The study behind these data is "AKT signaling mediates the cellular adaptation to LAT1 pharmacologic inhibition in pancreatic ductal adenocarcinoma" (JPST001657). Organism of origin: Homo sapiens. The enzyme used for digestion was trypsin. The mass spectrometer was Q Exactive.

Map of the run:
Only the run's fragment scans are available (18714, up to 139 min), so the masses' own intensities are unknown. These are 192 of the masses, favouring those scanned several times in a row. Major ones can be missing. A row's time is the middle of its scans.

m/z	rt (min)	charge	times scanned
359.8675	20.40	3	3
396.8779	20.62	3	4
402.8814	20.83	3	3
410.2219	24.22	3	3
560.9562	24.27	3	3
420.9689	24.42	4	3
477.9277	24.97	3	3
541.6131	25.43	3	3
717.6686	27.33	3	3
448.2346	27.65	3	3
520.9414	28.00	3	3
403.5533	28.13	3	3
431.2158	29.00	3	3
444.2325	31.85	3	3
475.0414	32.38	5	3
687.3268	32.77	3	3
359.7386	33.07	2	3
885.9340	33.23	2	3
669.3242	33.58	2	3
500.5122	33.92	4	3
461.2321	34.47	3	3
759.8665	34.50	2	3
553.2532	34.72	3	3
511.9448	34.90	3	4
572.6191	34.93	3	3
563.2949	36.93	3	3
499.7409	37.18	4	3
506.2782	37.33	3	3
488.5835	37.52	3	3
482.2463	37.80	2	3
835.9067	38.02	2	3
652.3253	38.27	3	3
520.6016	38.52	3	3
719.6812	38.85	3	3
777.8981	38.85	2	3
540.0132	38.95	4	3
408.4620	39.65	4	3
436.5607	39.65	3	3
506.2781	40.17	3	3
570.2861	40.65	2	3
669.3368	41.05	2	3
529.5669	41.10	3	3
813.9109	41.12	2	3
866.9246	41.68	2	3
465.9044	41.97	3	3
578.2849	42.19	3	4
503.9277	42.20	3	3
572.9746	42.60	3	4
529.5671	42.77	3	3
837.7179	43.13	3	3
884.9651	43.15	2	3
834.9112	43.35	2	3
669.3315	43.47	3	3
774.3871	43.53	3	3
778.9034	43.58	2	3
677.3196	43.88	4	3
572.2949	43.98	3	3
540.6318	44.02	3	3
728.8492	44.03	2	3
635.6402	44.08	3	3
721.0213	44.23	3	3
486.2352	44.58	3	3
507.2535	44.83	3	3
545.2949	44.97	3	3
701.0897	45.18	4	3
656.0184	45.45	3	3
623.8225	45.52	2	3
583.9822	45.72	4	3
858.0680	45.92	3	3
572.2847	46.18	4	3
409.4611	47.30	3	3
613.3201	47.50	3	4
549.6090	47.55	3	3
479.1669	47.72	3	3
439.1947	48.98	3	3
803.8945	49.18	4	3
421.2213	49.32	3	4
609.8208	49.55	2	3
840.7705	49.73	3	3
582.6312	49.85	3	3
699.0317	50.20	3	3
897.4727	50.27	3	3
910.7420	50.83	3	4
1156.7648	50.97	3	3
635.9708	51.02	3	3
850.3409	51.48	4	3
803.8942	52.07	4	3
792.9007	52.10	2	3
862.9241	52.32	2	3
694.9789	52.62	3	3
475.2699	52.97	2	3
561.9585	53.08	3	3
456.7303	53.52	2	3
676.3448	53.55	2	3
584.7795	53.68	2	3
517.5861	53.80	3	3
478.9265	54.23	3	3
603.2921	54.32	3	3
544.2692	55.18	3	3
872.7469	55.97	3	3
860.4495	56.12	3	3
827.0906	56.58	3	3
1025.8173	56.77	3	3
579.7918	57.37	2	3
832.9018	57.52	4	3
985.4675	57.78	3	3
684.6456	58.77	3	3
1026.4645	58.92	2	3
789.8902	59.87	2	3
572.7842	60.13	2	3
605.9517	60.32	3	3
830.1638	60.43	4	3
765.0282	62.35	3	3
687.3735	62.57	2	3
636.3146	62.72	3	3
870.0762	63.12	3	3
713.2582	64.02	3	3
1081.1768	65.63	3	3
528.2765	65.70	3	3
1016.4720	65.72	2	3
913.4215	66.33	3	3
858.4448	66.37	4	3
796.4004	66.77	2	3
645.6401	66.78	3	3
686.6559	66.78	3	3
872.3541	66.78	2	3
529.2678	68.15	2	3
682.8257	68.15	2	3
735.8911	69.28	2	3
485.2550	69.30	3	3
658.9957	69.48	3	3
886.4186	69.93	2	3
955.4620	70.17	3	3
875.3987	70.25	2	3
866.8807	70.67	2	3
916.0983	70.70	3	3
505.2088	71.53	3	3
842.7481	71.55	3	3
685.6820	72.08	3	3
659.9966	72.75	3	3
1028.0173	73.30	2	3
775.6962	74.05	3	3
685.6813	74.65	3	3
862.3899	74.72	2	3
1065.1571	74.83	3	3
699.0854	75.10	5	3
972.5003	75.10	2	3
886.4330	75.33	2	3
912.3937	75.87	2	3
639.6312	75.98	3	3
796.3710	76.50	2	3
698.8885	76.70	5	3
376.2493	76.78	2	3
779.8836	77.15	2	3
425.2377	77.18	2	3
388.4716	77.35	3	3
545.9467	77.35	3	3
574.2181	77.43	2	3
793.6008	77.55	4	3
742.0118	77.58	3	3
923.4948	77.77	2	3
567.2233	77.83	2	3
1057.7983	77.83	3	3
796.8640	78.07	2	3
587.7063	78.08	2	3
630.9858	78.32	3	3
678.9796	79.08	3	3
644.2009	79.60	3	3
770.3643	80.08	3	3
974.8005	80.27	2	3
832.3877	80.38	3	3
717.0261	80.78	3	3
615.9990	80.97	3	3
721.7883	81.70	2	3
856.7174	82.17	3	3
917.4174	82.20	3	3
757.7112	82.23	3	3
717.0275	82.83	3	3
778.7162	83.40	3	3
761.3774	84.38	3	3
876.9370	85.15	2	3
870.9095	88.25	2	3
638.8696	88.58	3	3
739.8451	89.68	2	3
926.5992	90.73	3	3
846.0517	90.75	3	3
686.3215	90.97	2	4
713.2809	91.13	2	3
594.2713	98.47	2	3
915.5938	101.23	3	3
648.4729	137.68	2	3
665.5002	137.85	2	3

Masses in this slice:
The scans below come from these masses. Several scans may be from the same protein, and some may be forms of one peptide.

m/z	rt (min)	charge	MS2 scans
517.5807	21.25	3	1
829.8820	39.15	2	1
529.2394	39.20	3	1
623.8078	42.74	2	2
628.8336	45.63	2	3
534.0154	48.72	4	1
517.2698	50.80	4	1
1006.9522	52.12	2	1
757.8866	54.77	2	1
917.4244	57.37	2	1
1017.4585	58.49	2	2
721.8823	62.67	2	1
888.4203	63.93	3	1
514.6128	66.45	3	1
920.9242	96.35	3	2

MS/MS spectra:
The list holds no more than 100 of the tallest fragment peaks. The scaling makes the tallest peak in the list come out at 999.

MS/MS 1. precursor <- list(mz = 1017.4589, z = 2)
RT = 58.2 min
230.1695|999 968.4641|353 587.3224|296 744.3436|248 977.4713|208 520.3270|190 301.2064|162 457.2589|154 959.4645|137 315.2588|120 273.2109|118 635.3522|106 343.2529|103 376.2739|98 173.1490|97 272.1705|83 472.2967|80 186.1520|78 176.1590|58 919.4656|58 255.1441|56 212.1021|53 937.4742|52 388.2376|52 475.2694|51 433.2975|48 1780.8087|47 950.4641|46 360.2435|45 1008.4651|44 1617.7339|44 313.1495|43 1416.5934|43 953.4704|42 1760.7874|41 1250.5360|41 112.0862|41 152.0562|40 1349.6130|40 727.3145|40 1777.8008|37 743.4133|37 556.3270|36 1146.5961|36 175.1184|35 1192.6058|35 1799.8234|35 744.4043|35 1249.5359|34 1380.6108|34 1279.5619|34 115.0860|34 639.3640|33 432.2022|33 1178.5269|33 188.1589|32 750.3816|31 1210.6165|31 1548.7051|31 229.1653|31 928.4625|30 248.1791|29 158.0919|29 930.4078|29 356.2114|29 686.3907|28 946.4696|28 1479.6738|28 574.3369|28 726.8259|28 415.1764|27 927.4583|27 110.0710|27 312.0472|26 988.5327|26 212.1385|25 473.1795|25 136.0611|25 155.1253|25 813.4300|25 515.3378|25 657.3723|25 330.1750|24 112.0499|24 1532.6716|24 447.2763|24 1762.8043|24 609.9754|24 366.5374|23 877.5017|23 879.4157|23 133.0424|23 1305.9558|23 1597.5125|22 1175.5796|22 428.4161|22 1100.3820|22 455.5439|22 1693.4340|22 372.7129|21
Suggested sequence: [TMT6plex]-ASSVT[Phospho]TFTGEPNTC[Carbamidomethyl]PR
Est. probability: 75%
Other contenders: [TMT6plex]-ASS[Phospho]VTTFTGEPNTC[Carbamidomethyl]PR [20%]
Peak labels (first sequence):
175.12,y1
272.17,y2
432.20,y3
744.34,y6
930.41,y8
1178.53,y10
1279.56,y11
301.21,b1
388.24,b2
475.27,b3
574.34,b4
158.09,y1-NH3
255.14,y2-NH3
415.18,y3-NH3
727.31,y6-NH3
1548.71,y14-H3PO4
457.26,b3-H2O
556.33,b4-H2O
657.37,b5-H3PO4
1192.61,b10-H3PO4
273.21,a1
360.24,a2
447.28,a3
968.46,precursor-H3PO4 2+
313.15,PNT internal
473.18,PNTC[Carbamidomethyl] internal
112.09,immonium R-NH3
133.04,immonium C(cam)
230.17,intact tag

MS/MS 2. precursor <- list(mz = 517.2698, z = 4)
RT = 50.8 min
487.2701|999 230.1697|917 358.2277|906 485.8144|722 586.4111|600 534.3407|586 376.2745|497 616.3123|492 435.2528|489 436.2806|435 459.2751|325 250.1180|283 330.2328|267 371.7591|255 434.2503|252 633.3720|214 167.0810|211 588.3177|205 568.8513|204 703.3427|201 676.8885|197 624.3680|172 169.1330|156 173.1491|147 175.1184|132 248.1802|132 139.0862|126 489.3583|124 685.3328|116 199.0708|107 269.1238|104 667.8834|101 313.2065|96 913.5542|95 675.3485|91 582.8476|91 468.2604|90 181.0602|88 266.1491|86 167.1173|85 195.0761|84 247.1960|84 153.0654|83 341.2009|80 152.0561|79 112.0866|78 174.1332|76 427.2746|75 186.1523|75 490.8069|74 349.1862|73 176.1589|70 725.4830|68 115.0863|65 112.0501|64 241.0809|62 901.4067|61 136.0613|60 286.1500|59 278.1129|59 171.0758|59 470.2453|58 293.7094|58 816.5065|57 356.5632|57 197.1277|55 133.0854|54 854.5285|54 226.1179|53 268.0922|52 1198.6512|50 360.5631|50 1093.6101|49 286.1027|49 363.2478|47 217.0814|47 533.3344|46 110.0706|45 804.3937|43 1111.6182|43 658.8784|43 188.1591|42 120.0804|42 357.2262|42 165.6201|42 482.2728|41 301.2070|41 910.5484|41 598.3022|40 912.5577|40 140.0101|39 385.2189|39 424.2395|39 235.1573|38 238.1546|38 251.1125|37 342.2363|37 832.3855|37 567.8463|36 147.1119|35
Suggested sequence: [TMT6plex]-QEESES[Phospho]PVERPLK[TMT6plex]
Est. probability: 99%
Peak labels:
376.27,y1
489.36,y2
586.41,y3
293.71,y3 2+
371.76,y4 2+
436.28,y5 2+
485.81,y6 2+
534.34,y7 2+
356.56,y7 3+
358.23,b1
487.27,b2
616.31,b3
703.34,b4
832.39,b5
725.48,y4-NH3
363.25,y4-NH3 2+
854.53,y5-NH3
427.27,y5-H2O 2+
568.85,y8-H3PO4 2+
633.37,y9-H3PO4 2+
676.89,y10-H3PO4 2+
470.25,b2-NH3
598.30,b3-H2O
685.33,b4-H2O
901.41,b6-H3PO4
330.23,a1
459.28,a2
588.32,a3
675.35,a4
804.39,a5
169.13,PV-CO internal
197.13,PV internal
199.07,ES-H2O internal
217.08,ES internal
286.15,ER internal
385.22,VER internal
482.27,PVER internal
112.09,immonium R-NH3
230.17,intact tag

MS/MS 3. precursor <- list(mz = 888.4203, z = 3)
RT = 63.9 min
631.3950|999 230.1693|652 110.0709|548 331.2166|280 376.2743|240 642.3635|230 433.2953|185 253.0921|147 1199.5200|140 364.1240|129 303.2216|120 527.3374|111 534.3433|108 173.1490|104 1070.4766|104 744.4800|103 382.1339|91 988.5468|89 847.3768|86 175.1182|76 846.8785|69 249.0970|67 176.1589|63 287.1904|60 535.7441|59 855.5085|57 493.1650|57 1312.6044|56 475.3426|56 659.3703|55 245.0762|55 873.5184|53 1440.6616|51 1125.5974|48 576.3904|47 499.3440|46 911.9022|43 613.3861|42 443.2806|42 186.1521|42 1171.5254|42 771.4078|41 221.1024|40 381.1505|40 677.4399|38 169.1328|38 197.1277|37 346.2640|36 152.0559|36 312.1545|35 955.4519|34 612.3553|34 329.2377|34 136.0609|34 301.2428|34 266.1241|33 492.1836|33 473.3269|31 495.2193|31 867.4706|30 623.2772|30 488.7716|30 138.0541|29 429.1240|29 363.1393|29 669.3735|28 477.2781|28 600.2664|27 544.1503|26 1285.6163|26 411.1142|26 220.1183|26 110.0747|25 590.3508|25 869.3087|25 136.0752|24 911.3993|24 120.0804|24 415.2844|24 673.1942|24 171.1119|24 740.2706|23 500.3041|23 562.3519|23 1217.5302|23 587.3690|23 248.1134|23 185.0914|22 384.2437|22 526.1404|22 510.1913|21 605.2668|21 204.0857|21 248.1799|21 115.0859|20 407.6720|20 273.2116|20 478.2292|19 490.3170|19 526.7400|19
Suggested sequence: [TMT6plex]-TPVDES[Phospho]DDEIQHDEIPTGK[TMT6plex]
Est. probability: 99%
Peak labels:
376.27,y1
433.30,y2
534.34,y3
631.40,y4
744.48,y5
873.52,y6
988.55,y7
1125.60,y8
331.22,b1
527.34,b3
642.36,b4
771.41,b5
415.28,y2-H2O
613.39,y4-H2O
855.51,y6-H2O
955.45,b7-H3PO4
1070.48,b8-H3PO4
1199.52,b9-H3PO4
1312.60,b10-H3PO4
1440.66,b11-H3PO4
846.88,b13-H3PO4 2+
911.40,b14-H3PO4 2+
303.22,a1
499.34,a3
169.13,PV-CO internal
197.13,PV internal
245.08,DE internal
253.09,HD internal
266.12,QH internal
312.15,PVD internal
364.12,HDE-H2O internal
381.15,QHD internal
382.13,HDE internal
495.22,HDEI internal
510.19,QHDE internal
110.07,immonium H
230.17,intact tag
847.38,b13-H3PO4 2+ isotope
911.90,b14-H3PO4 2+ isotope

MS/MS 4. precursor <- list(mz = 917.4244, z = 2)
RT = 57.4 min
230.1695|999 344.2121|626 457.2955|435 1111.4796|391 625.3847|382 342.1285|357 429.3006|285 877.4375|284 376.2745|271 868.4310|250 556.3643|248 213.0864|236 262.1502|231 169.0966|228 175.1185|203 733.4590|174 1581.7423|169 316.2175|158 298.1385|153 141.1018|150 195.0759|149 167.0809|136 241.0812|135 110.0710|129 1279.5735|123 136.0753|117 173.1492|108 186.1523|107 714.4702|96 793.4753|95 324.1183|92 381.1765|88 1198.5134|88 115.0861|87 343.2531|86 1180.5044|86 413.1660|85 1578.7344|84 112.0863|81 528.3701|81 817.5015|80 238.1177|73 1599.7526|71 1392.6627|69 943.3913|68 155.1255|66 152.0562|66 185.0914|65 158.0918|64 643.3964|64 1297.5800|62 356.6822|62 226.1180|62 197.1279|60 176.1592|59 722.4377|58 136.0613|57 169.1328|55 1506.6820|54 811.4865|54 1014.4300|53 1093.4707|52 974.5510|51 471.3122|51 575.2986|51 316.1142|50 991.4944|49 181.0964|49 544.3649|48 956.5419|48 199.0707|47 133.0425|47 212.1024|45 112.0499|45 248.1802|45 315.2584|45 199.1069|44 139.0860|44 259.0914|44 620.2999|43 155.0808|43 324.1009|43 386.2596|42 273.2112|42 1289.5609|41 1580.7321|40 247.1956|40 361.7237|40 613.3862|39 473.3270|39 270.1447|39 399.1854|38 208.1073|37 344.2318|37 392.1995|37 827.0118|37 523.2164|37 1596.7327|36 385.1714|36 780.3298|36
Suggested sequence: [TMT6plex]-NLVS[Phospho]PAYC[Carbamidomethyl]TQESR
Est. probability: 99%
Peak labels:
175.12,y1
262.15,y2
620.30,y5
780.33,y6
943.39,y7
1014.43,y8
1111.48,y9
344.21,b1
457.30,b2
556.36,b3
158.09,y1-NH3
1093.47,y9-H2O
1180.50,y10-H3PO4
1279.57,y11-H3PO4
1392.66,y12-H3PO4
625.38,b4-H3PO4
722.44,b5-H3PO4
793.48,b6-H3PO4
956.54,b7-H3PO4
1297.58,b9-H2O
316.22,a1
429.30,a2
528.37,a3
868.43,precursor-H3PO4 2+
112.09,immonium R-NH3
133.04,immonium C(cam)
136.08,immonium Y
230.17,intact tag

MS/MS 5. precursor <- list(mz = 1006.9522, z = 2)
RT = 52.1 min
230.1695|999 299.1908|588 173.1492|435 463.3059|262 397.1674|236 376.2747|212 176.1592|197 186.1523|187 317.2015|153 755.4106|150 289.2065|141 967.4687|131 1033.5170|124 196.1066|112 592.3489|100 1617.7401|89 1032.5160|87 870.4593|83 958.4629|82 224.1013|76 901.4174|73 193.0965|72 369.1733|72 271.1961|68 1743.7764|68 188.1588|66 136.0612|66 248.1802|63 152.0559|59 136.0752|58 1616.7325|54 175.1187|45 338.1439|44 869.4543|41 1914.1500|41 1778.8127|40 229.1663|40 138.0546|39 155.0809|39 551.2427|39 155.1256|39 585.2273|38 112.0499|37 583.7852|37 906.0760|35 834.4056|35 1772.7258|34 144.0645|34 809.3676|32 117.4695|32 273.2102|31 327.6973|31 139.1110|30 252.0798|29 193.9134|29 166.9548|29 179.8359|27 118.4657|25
Suggested sequence: [TMT6plex]-S[Phospho]PGGGGGSDYNYESK[TMT6plex]
Est. probability: 99%
Peak labels:
376.27,y1
463.31,y2
592.35,y3
755.41,y4
869.45,y5
1032.52,y6
1616.73,y14
397.17,b1
551.24,b3
369.17,a1
136.08,immonium Y
230.17,intact tag
1617.74,y14 isotope

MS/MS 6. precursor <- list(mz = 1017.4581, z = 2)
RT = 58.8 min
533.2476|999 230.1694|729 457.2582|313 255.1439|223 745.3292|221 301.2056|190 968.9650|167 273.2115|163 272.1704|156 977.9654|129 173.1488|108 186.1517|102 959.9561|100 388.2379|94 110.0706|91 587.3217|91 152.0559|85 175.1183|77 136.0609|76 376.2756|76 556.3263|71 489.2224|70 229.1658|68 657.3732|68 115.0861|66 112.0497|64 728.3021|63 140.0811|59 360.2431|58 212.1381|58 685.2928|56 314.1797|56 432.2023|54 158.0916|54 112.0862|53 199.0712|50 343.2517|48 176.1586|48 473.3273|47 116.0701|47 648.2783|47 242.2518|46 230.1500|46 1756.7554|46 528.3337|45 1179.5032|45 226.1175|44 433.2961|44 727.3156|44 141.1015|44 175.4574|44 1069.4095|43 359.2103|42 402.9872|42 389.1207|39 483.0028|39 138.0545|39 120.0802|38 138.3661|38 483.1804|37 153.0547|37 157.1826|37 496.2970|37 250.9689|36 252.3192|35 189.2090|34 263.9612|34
Suggested sequence: [TMT6plex]-ASS[Phospho]VTTFTGEPNTC[Carbamidomethyl]PR
Est. probability: 65%
Other contenders: [TMT6plex]-ASSVT[Phospho]TFTGEPNTC[Carbamidomethyl]PR [15%]
Peak labels (first sequence):
175.12,y1
272.17,y2
432.20,y3
533.25,y4
301.21,b1
388.24,b2
158.09,y1-NH3
255.14,y2-NH3
727.32,y6-NH3
457.26,b3-H3PO4
556.33,b4-H3PO4
657.37,b5-H3PO4
273.21,a1
360.24,a2
112.09,immonium R-NH3
120.08,immonium F
230.17,intact tag

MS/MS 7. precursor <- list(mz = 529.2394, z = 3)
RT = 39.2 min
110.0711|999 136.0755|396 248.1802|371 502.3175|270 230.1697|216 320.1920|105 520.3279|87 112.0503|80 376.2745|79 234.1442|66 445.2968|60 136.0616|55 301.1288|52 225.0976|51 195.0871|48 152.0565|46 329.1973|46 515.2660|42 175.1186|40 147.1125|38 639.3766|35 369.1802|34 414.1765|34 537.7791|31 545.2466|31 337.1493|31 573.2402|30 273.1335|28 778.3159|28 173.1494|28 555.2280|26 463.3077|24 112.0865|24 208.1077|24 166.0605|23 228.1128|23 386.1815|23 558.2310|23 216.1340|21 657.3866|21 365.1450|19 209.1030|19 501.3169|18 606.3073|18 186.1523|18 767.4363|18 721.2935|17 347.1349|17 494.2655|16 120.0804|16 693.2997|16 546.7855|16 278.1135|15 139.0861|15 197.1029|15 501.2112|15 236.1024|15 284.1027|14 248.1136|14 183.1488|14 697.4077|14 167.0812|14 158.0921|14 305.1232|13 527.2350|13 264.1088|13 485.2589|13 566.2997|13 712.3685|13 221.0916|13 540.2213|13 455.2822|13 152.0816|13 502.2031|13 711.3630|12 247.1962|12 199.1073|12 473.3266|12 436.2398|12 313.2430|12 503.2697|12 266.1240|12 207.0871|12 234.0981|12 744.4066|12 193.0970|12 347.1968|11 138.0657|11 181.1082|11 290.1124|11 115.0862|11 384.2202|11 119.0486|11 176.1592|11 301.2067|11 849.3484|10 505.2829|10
Suggested sequence: [Acetyl]-AYHSGYGAHGS[Phospho]K[TMT6plex]
Est. probability: 99%
Peak labels:
376.27,y1
369.18,y4 2+
414.18,b3
501.21,b4
558.23,b5
721.29,b6
778.32,b7
849.35,b8
445.30,y2-H3PO4
502.32,y3-H3PO4
639.38,y4-H3PO4
320.19,y4-H3PO4 2+
767.44,y6-H3PO4
384.22,y6-H3PO4 2+
494.27,y8-H3PO4 2+
537.78,y9-H3PO4 2+
606.31,y10-H3PO4 2+
540.22,b5-H2O
386.18,a3
693.30,a6
181.11,AH-CO internal
193.10,GY-CO internal
195.09,HG internal
197.10,HS-CO internal
207.09,HS-H2O internal
209.10,AH internal
221.09,GY internal
225.10,HS internal
266.12,GAH internal
273.13,YH-CO internal
278.11,GYG internal
301.13,YH internal
365.15,SGYG internal
110.07,immonium H
136.08,immonium Y
230.17,intact tag

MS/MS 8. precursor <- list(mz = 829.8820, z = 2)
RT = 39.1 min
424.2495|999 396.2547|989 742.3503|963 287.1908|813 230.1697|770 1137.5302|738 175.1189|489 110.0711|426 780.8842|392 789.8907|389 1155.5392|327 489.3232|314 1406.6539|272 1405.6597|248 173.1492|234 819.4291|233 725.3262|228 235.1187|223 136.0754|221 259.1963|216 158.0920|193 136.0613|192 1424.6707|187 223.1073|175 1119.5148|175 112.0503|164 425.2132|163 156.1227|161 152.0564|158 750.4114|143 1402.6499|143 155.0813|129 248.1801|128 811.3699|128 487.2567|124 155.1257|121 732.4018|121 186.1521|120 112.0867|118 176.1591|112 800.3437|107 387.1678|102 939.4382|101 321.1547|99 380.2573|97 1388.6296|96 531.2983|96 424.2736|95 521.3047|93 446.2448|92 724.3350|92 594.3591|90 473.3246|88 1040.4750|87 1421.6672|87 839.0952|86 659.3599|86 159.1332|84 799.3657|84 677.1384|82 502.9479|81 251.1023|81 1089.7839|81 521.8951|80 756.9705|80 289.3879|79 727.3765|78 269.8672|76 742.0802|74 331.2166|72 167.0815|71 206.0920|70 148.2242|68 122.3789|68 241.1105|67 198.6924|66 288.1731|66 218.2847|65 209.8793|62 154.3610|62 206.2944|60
Suggested sequence: [TMT6plex]-GHPTQS[Phospho]PGYSYR
Est. probability: 99%
Peak labels:
175.12,y1
425.21,y3
742.35,y6
287.19,b1
424.25,b2
521.30,b3
750.41,b5
158.09,y1-NH3
321.15,y2-NH3
724.34,y6-H2O
725.33,y6-NH3
811.37,y7-H3PO4
939.44,y8-H3PO4
1040.48,y9-H3PO4
1137.53,y10-H3PO4
732.40,b5-H2O
819.43,b6-H3PO4
487.26,b8-H3PO4 2+
259.20,a1
396.25,a2
780.88,precursor-H3PO4 2+
155.08,PG internal
223.11,YS-CO internal
235.12,HP internal
251.10,YS internal
110.07,immonium H
112.09,immonium R-NH3
136.08,immonium Y
230.17,intact tag

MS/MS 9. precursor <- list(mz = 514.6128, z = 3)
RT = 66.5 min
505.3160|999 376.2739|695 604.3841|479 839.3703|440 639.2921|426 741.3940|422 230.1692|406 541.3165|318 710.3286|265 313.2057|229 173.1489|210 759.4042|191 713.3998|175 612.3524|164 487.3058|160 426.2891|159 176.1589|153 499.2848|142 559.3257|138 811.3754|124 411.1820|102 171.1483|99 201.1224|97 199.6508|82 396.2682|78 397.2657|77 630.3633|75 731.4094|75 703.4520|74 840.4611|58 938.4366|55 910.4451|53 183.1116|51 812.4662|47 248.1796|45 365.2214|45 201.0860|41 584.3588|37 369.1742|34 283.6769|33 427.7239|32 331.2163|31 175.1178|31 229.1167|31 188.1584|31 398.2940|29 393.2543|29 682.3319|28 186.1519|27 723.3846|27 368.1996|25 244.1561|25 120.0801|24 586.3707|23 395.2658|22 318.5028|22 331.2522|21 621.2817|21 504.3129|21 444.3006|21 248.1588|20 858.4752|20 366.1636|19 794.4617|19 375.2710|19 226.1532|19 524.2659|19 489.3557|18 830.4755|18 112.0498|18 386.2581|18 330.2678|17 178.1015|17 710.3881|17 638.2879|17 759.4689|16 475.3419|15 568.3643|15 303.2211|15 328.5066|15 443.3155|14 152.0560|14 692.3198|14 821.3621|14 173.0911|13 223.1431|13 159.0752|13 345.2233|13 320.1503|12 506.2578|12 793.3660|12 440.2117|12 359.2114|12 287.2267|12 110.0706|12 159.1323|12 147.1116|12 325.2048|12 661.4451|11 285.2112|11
Suggested sequence: [TMT6plex]-T[Phospho]LDAEVVEK[TMT6plex]
Est. probability: 99%
Peak labels:
376.27,y1
505.32,y2
604.38,y3
703.45,y4
411.18,b1
524.27,b2
639.29,b3
710.33,b4
839.37,b5
938.44,b6
487.31,y2-H2O
244.16,y2-H2O 2+
586.37,y3-H2O
426.29,b2-H3PO4
506.26,b2-H2O
541.32,b3-H3PO4
621.28,b3-H2O
612.35,b4-H3PO4
692.32,b4-H2O
741.39,b5-H3PO4
821.36,b5-H2O
840.46,b6-H3PO4
682.33,a4
811.38,a5
910.45,a6
173.09,AE-CO internal
201.09,AE internal
201.12,LD-CO internal
229.12,LD internal
230.17,intact tag

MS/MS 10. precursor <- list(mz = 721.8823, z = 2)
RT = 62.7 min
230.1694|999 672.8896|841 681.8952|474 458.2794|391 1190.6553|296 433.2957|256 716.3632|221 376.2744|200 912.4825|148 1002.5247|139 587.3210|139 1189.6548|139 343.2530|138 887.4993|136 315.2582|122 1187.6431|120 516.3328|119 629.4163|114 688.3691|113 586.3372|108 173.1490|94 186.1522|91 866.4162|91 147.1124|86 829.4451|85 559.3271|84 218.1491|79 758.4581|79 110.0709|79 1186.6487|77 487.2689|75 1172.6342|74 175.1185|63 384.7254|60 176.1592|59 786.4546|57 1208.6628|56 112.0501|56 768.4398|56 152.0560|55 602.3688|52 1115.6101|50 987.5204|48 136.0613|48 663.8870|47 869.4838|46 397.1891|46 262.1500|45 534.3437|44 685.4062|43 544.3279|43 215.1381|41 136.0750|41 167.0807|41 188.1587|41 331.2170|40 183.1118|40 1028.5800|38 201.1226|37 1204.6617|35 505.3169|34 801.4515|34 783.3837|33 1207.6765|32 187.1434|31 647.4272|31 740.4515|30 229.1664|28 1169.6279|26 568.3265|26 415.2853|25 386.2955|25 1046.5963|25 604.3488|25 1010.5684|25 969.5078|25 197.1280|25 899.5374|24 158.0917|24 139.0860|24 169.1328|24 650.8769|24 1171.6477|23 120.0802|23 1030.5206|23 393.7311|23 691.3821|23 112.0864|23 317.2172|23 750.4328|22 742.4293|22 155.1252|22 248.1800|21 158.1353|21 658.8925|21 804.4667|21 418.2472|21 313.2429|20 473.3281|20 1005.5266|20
Suggested sequence: [TMT6plex]-IDEELT[Phospho]GK[TMT6plex]
Est. probability: 99%
Peak labels:
376.27,y1
433.30,y2
343.25,b1
458.28,b2
587.32,b3
716.36,b4
829.45,b5
415.29,y2-H2O
516.33,y3-H3PO4
629.42,y4-H3PO4
758.46,y5-H3PO4
887.50,y6-H3PO4
1002.52,y7-H3PO4
912.48,b6-H3PO4
969.51,b7-H3PO4
315.26,a1
559.33,a3
688.37,a4
801.45,a5
672.89,precursor-H3PO4 2+
230.17,intact tag

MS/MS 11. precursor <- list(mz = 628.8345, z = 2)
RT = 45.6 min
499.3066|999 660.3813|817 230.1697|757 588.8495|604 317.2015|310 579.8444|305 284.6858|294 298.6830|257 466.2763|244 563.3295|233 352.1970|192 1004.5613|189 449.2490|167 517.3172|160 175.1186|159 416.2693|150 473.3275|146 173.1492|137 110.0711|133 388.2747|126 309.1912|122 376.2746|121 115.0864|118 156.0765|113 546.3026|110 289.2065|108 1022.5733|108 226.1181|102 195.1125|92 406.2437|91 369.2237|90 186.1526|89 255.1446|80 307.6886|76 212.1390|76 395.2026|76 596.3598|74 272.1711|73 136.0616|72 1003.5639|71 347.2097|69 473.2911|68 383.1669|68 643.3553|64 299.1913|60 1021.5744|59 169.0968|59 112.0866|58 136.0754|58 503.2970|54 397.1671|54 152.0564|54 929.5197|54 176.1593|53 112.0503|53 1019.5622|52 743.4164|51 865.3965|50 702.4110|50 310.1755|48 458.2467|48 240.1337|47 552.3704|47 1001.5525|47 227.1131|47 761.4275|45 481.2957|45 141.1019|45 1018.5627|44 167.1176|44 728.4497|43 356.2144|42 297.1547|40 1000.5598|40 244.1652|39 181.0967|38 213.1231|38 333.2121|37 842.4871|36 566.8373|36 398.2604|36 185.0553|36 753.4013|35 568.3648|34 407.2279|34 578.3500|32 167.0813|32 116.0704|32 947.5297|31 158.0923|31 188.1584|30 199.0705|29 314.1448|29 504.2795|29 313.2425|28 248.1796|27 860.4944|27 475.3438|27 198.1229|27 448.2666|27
Suggested sequence: [TMT6plex]-SVT[Phospho]PPPPPR
Est. probability: 90%
Other contenders: [TMT6plex]-S[Phospho]VTPPPPPR [5%]
Peak labels (first sequence):
175.12,y1
272.17,y2
369.22,y3
466.28,y4
563.33,y5
660.38,y6
317.20,b1
416.27,b2
158.09,y1-NH3
255.14,y2-NH3
352.20,y3-NH3
448.27,y4-H2O
449.25,y4-NH3
546.30,y5-NH3
643.36,y6-NH3
743.42,y7-H3PO4
842.49,y8-H3PO4
398.26,b2-H2O
499.31,b3-H3PO4
596.36,b4-H3PO4
289.21,a1
388.27,a2
579.84,precursor-H3PO4 2+
167.12,PP-CO internal
195.11,PP internal
112.09,immonium R-NH3
230.17,intact tag

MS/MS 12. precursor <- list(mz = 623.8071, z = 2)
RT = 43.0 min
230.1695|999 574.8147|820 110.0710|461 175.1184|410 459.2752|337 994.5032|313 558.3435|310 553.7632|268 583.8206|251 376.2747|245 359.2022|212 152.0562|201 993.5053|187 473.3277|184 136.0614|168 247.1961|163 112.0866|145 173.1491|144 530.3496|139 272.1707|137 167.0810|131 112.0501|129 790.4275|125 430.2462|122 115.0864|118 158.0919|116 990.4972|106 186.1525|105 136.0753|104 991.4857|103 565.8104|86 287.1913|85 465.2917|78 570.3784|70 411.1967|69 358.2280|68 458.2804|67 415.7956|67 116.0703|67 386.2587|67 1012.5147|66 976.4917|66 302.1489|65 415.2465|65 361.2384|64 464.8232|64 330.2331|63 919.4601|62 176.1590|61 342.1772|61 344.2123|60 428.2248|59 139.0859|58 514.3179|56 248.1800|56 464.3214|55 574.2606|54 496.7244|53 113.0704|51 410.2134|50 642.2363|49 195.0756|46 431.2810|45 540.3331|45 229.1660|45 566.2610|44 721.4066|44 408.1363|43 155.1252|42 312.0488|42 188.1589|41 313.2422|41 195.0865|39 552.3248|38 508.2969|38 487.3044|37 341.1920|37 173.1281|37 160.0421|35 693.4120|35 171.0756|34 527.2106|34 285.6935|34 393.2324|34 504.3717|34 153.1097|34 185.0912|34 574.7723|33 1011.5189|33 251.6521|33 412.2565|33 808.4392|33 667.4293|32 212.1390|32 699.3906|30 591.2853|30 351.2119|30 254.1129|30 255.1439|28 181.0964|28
Suggested sequence: [TMT6plex]-GATVYS[Phospho]PSR
Est. probability: 98%
Peak labels:
175.12,y1
359.20,y3
287.19,b1
358.23,b2
459.28,b3
558.34,b4
721.41,b5
158.09,y1-NH3
341.19,y3-H2O
342.18,y3-NH3
428.22,y4-H3PO4
591.29,y5-H3PO4
540.33,b4-H2O
790.43,b6-H3PO4
330.23,a2
431.28,a3
530.35,a4
693.41,a5
574.81,precursor-H3PO4 2+
112.09,immonium R-NH3
136.08,immonium Y
230.17,intact tag

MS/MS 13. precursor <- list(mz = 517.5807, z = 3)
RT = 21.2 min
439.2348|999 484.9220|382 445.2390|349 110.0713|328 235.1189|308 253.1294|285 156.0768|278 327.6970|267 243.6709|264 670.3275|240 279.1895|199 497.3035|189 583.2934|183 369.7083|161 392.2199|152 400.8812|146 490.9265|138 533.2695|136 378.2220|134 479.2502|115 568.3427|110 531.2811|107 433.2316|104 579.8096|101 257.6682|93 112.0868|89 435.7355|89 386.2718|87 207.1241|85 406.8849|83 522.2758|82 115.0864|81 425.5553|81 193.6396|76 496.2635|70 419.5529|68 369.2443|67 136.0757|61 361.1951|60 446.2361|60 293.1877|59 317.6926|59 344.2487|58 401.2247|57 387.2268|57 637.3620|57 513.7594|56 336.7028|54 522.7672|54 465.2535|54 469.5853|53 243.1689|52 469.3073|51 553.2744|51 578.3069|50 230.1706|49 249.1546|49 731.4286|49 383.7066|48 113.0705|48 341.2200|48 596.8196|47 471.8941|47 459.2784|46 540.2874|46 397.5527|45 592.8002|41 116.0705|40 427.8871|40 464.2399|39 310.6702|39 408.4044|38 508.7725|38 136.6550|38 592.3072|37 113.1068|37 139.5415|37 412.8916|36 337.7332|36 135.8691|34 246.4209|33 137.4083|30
Suggested sequence: [TMT6plex]-RQAS[Phospho]ESSSRPH
Est. probability: 95%
Peak labels:
156.08,y1
253.13,y2
496.26,y4
583.29,y5
670.33,y6
386.27,b1
193.64,b1 2+
257.67,b2 2+
293.19,b3 2+
235.12,y2-H2O
497.30,b2-NH3
249.15,b2-NH3 2+
568.34,b3-NH3
327.70,b4-H3PO4 2+
392.22,b5-H3PO4 2+
435.74,b6-H3PO4 2+
479.25,b7-H3PO4 2+
522.77,b8-H3PO4 2+
484.92,precursor-H3PO4 3+
110.07,immonium H
112.09,immonium R-NH3
230.17,intact tag

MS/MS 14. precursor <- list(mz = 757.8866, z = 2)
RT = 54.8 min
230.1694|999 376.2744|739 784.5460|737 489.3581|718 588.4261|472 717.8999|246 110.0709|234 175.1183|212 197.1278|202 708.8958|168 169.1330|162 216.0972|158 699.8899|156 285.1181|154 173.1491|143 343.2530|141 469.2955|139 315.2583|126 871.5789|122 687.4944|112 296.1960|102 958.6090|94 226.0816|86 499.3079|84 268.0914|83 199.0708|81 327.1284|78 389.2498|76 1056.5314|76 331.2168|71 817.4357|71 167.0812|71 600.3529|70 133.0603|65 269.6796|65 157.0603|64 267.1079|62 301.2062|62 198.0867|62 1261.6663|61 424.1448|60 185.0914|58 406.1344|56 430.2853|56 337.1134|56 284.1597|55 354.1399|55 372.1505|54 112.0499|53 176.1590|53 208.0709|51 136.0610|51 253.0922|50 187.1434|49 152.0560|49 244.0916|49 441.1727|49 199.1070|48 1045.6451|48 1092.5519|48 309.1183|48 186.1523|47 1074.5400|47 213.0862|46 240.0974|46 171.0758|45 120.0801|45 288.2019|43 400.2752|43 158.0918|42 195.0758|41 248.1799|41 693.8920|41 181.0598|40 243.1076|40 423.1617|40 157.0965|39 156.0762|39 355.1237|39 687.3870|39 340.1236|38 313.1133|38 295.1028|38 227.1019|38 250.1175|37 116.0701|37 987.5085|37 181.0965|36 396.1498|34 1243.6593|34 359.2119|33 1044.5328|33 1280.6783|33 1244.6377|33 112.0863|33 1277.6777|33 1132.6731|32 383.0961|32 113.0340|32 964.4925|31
Suggested sequence: [TMT6plex]-ISS[Phospho]TPTTETIR
Est. probability: 45%
Other contenders: [TMT6plex]-ISST[Phospho]PTTETIR [40%]
Peak labels (first sequence):
175.12,y1
288.20,y2
389.25,y3
817.44,y7
343.25,b1
430.29,b2
158.09,y1-NH3
987.51,y9-H3PO4
1074.54,y10-H3PO4
499.31,b3-H3PO4
600.35,b4-H3PO4
315.26,a1
708.90,precursor-H3PO4 2+
112.09,immonium R-NH3
230.17,intact tag

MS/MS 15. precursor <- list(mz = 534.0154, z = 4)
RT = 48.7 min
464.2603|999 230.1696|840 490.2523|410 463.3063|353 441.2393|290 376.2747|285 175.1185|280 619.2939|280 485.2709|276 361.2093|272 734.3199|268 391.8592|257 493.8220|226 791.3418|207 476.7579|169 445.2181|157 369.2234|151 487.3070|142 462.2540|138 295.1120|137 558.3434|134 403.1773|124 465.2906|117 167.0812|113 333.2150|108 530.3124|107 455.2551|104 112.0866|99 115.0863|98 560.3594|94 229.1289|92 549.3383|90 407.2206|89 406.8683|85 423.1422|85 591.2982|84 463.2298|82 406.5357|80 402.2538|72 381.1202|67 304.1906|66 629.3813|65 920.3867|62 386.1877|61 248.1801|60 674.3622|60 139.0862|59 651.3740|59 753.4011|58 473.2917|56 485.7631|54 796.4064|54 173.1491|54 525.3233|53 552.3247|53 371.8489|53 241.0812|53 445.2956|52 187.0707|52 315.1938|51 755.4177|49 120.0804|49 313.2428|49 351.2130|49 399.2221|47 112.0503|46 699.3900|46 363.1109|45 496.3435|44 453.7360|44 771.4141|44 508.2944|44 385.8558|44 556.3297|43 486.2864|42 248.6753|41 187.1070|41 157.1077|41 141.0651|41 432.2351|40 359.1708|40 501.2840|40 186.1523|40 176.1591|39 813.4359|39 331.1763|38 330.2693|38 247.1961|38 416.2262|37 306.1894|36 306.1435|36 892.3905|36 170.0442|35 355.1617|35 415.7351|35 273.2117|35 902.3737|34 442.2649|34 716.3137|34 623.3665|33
Suggested sequence: [TMT6plex]-MEEDGEEK[TMT6plex]S[Phospho]PSK[TMT6plex]
Est. probability: 99%
Peak labels:
376.27,y1
463.31,y2
560.36,y3
361.21,b1
490.25,b2
619.29,b3
734.32,b4
791.34,b5
920.39,b6
445.30,y2-H2O
629.38,y4-H3PO4
315.19,y4-H3PO4 2+
493.82,y5-H3PO4 2+
558.34,y6-H3PO4 2+
651.37,y8-H3PO4 2+
716.31,b4-H2O
902.37,b6-H2O
333.22,a1
462.25,a2
591.30,a3
892.39,a6
230.17,intact tag

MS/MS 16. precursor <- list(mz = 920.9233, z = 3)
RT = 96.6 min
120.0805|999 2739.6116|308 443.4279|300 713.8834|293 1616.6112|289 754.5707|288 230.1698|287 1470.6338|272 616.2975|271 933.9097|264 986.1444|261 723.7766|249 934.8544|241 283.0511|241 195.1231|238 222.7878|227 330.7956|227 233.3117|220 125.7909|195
Suggested sequence: unassigned

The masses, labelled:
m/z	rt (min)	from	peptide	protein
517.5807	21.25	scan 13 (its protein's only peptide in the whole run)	[TMT6plex]-RQAS[Phospho]ESSSRPH	UCK2 (rests on one peptide)
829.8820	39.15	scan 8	[TMT6plex]-GHPTQS[Phospho]PGYSYR	SETD5
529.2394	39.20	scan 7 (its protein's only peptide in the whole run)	[Acetyl]-AYHSGYGAHGS[Phospho]K[TMT6plex]	YIF1A (rests on one peptide)
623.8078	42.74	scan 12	[TMT6plex]-GATVYS[Phospho]PSR	SETD5
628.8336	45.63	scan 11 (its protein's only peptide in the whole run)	[TMT6plex]-SVT[Phospho]PPPPPR (site uncertain)	LATS1 (rests on one peptide)
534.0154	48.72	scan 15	[TMT6plex]-MEEDGEEK[TMT6plex]S[Phospho]PSK[TMT6plex]	ILF3
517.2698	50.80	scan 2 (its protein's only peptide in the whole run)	[TMT6plex]-QEESES[Phospho]PVERPLK[TMT6plex]	SRPK1 (rests on one peptide)
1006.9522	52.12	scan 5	[TMT6plex]-S[Phospho]PGGGGGSDYNYESK[TMT6plex]	ILF3
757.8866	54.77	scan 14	[TMT6plex]-ISS[Phospho]TPTTETIR (site uncertain)	ATAD5
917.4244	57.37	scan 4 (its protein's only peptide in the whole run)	[TMT6plex]-NLVS[Phospho]PAYC[Carbamidomethyl]TQESR	TXLNG (rests on one peptide)
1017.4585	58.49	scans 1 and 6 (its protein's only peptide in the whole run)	[TMT6plex]-ASSVT[Phospho]TFTGEPNTC[Carbamidomethyl]PR (site uncertain)	CRIP2 (rests on one peptide)
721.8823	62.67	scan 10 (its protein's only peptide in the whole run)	[TMT6plex]-IDEELT[Phospho]GK[TMT6plex]	NUP85 (rests on one peptide)
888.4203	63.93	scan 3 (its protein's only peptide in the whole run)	[TMT6plex]-TPVDES[Phospho]DDEIQHDEIPTGK[TMT6plex]	MYPN (rests on one peptide)
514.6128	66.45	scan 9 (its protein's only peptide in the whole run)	[TMT6plex]-T[Phospho]LDAEVVEK[TMT6plex]	NELFA (rests on one peptide)
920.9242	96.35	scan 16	not assigned	-

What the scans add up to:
- Scans 5 and 15: 2 peptides of Interleukin enhancer-binding factor 3 (ILF3, Q12906). These scans cover residues 374-385 and 792-806 of its 894 residues.
- Scans 8 and 12: 2 peptides of Histone-lysine N-methyltransferase SETD5 (SETD5, Q9C0A6). These scans cover residues 1228-1236 and 1264-1275 of its 1442 residues.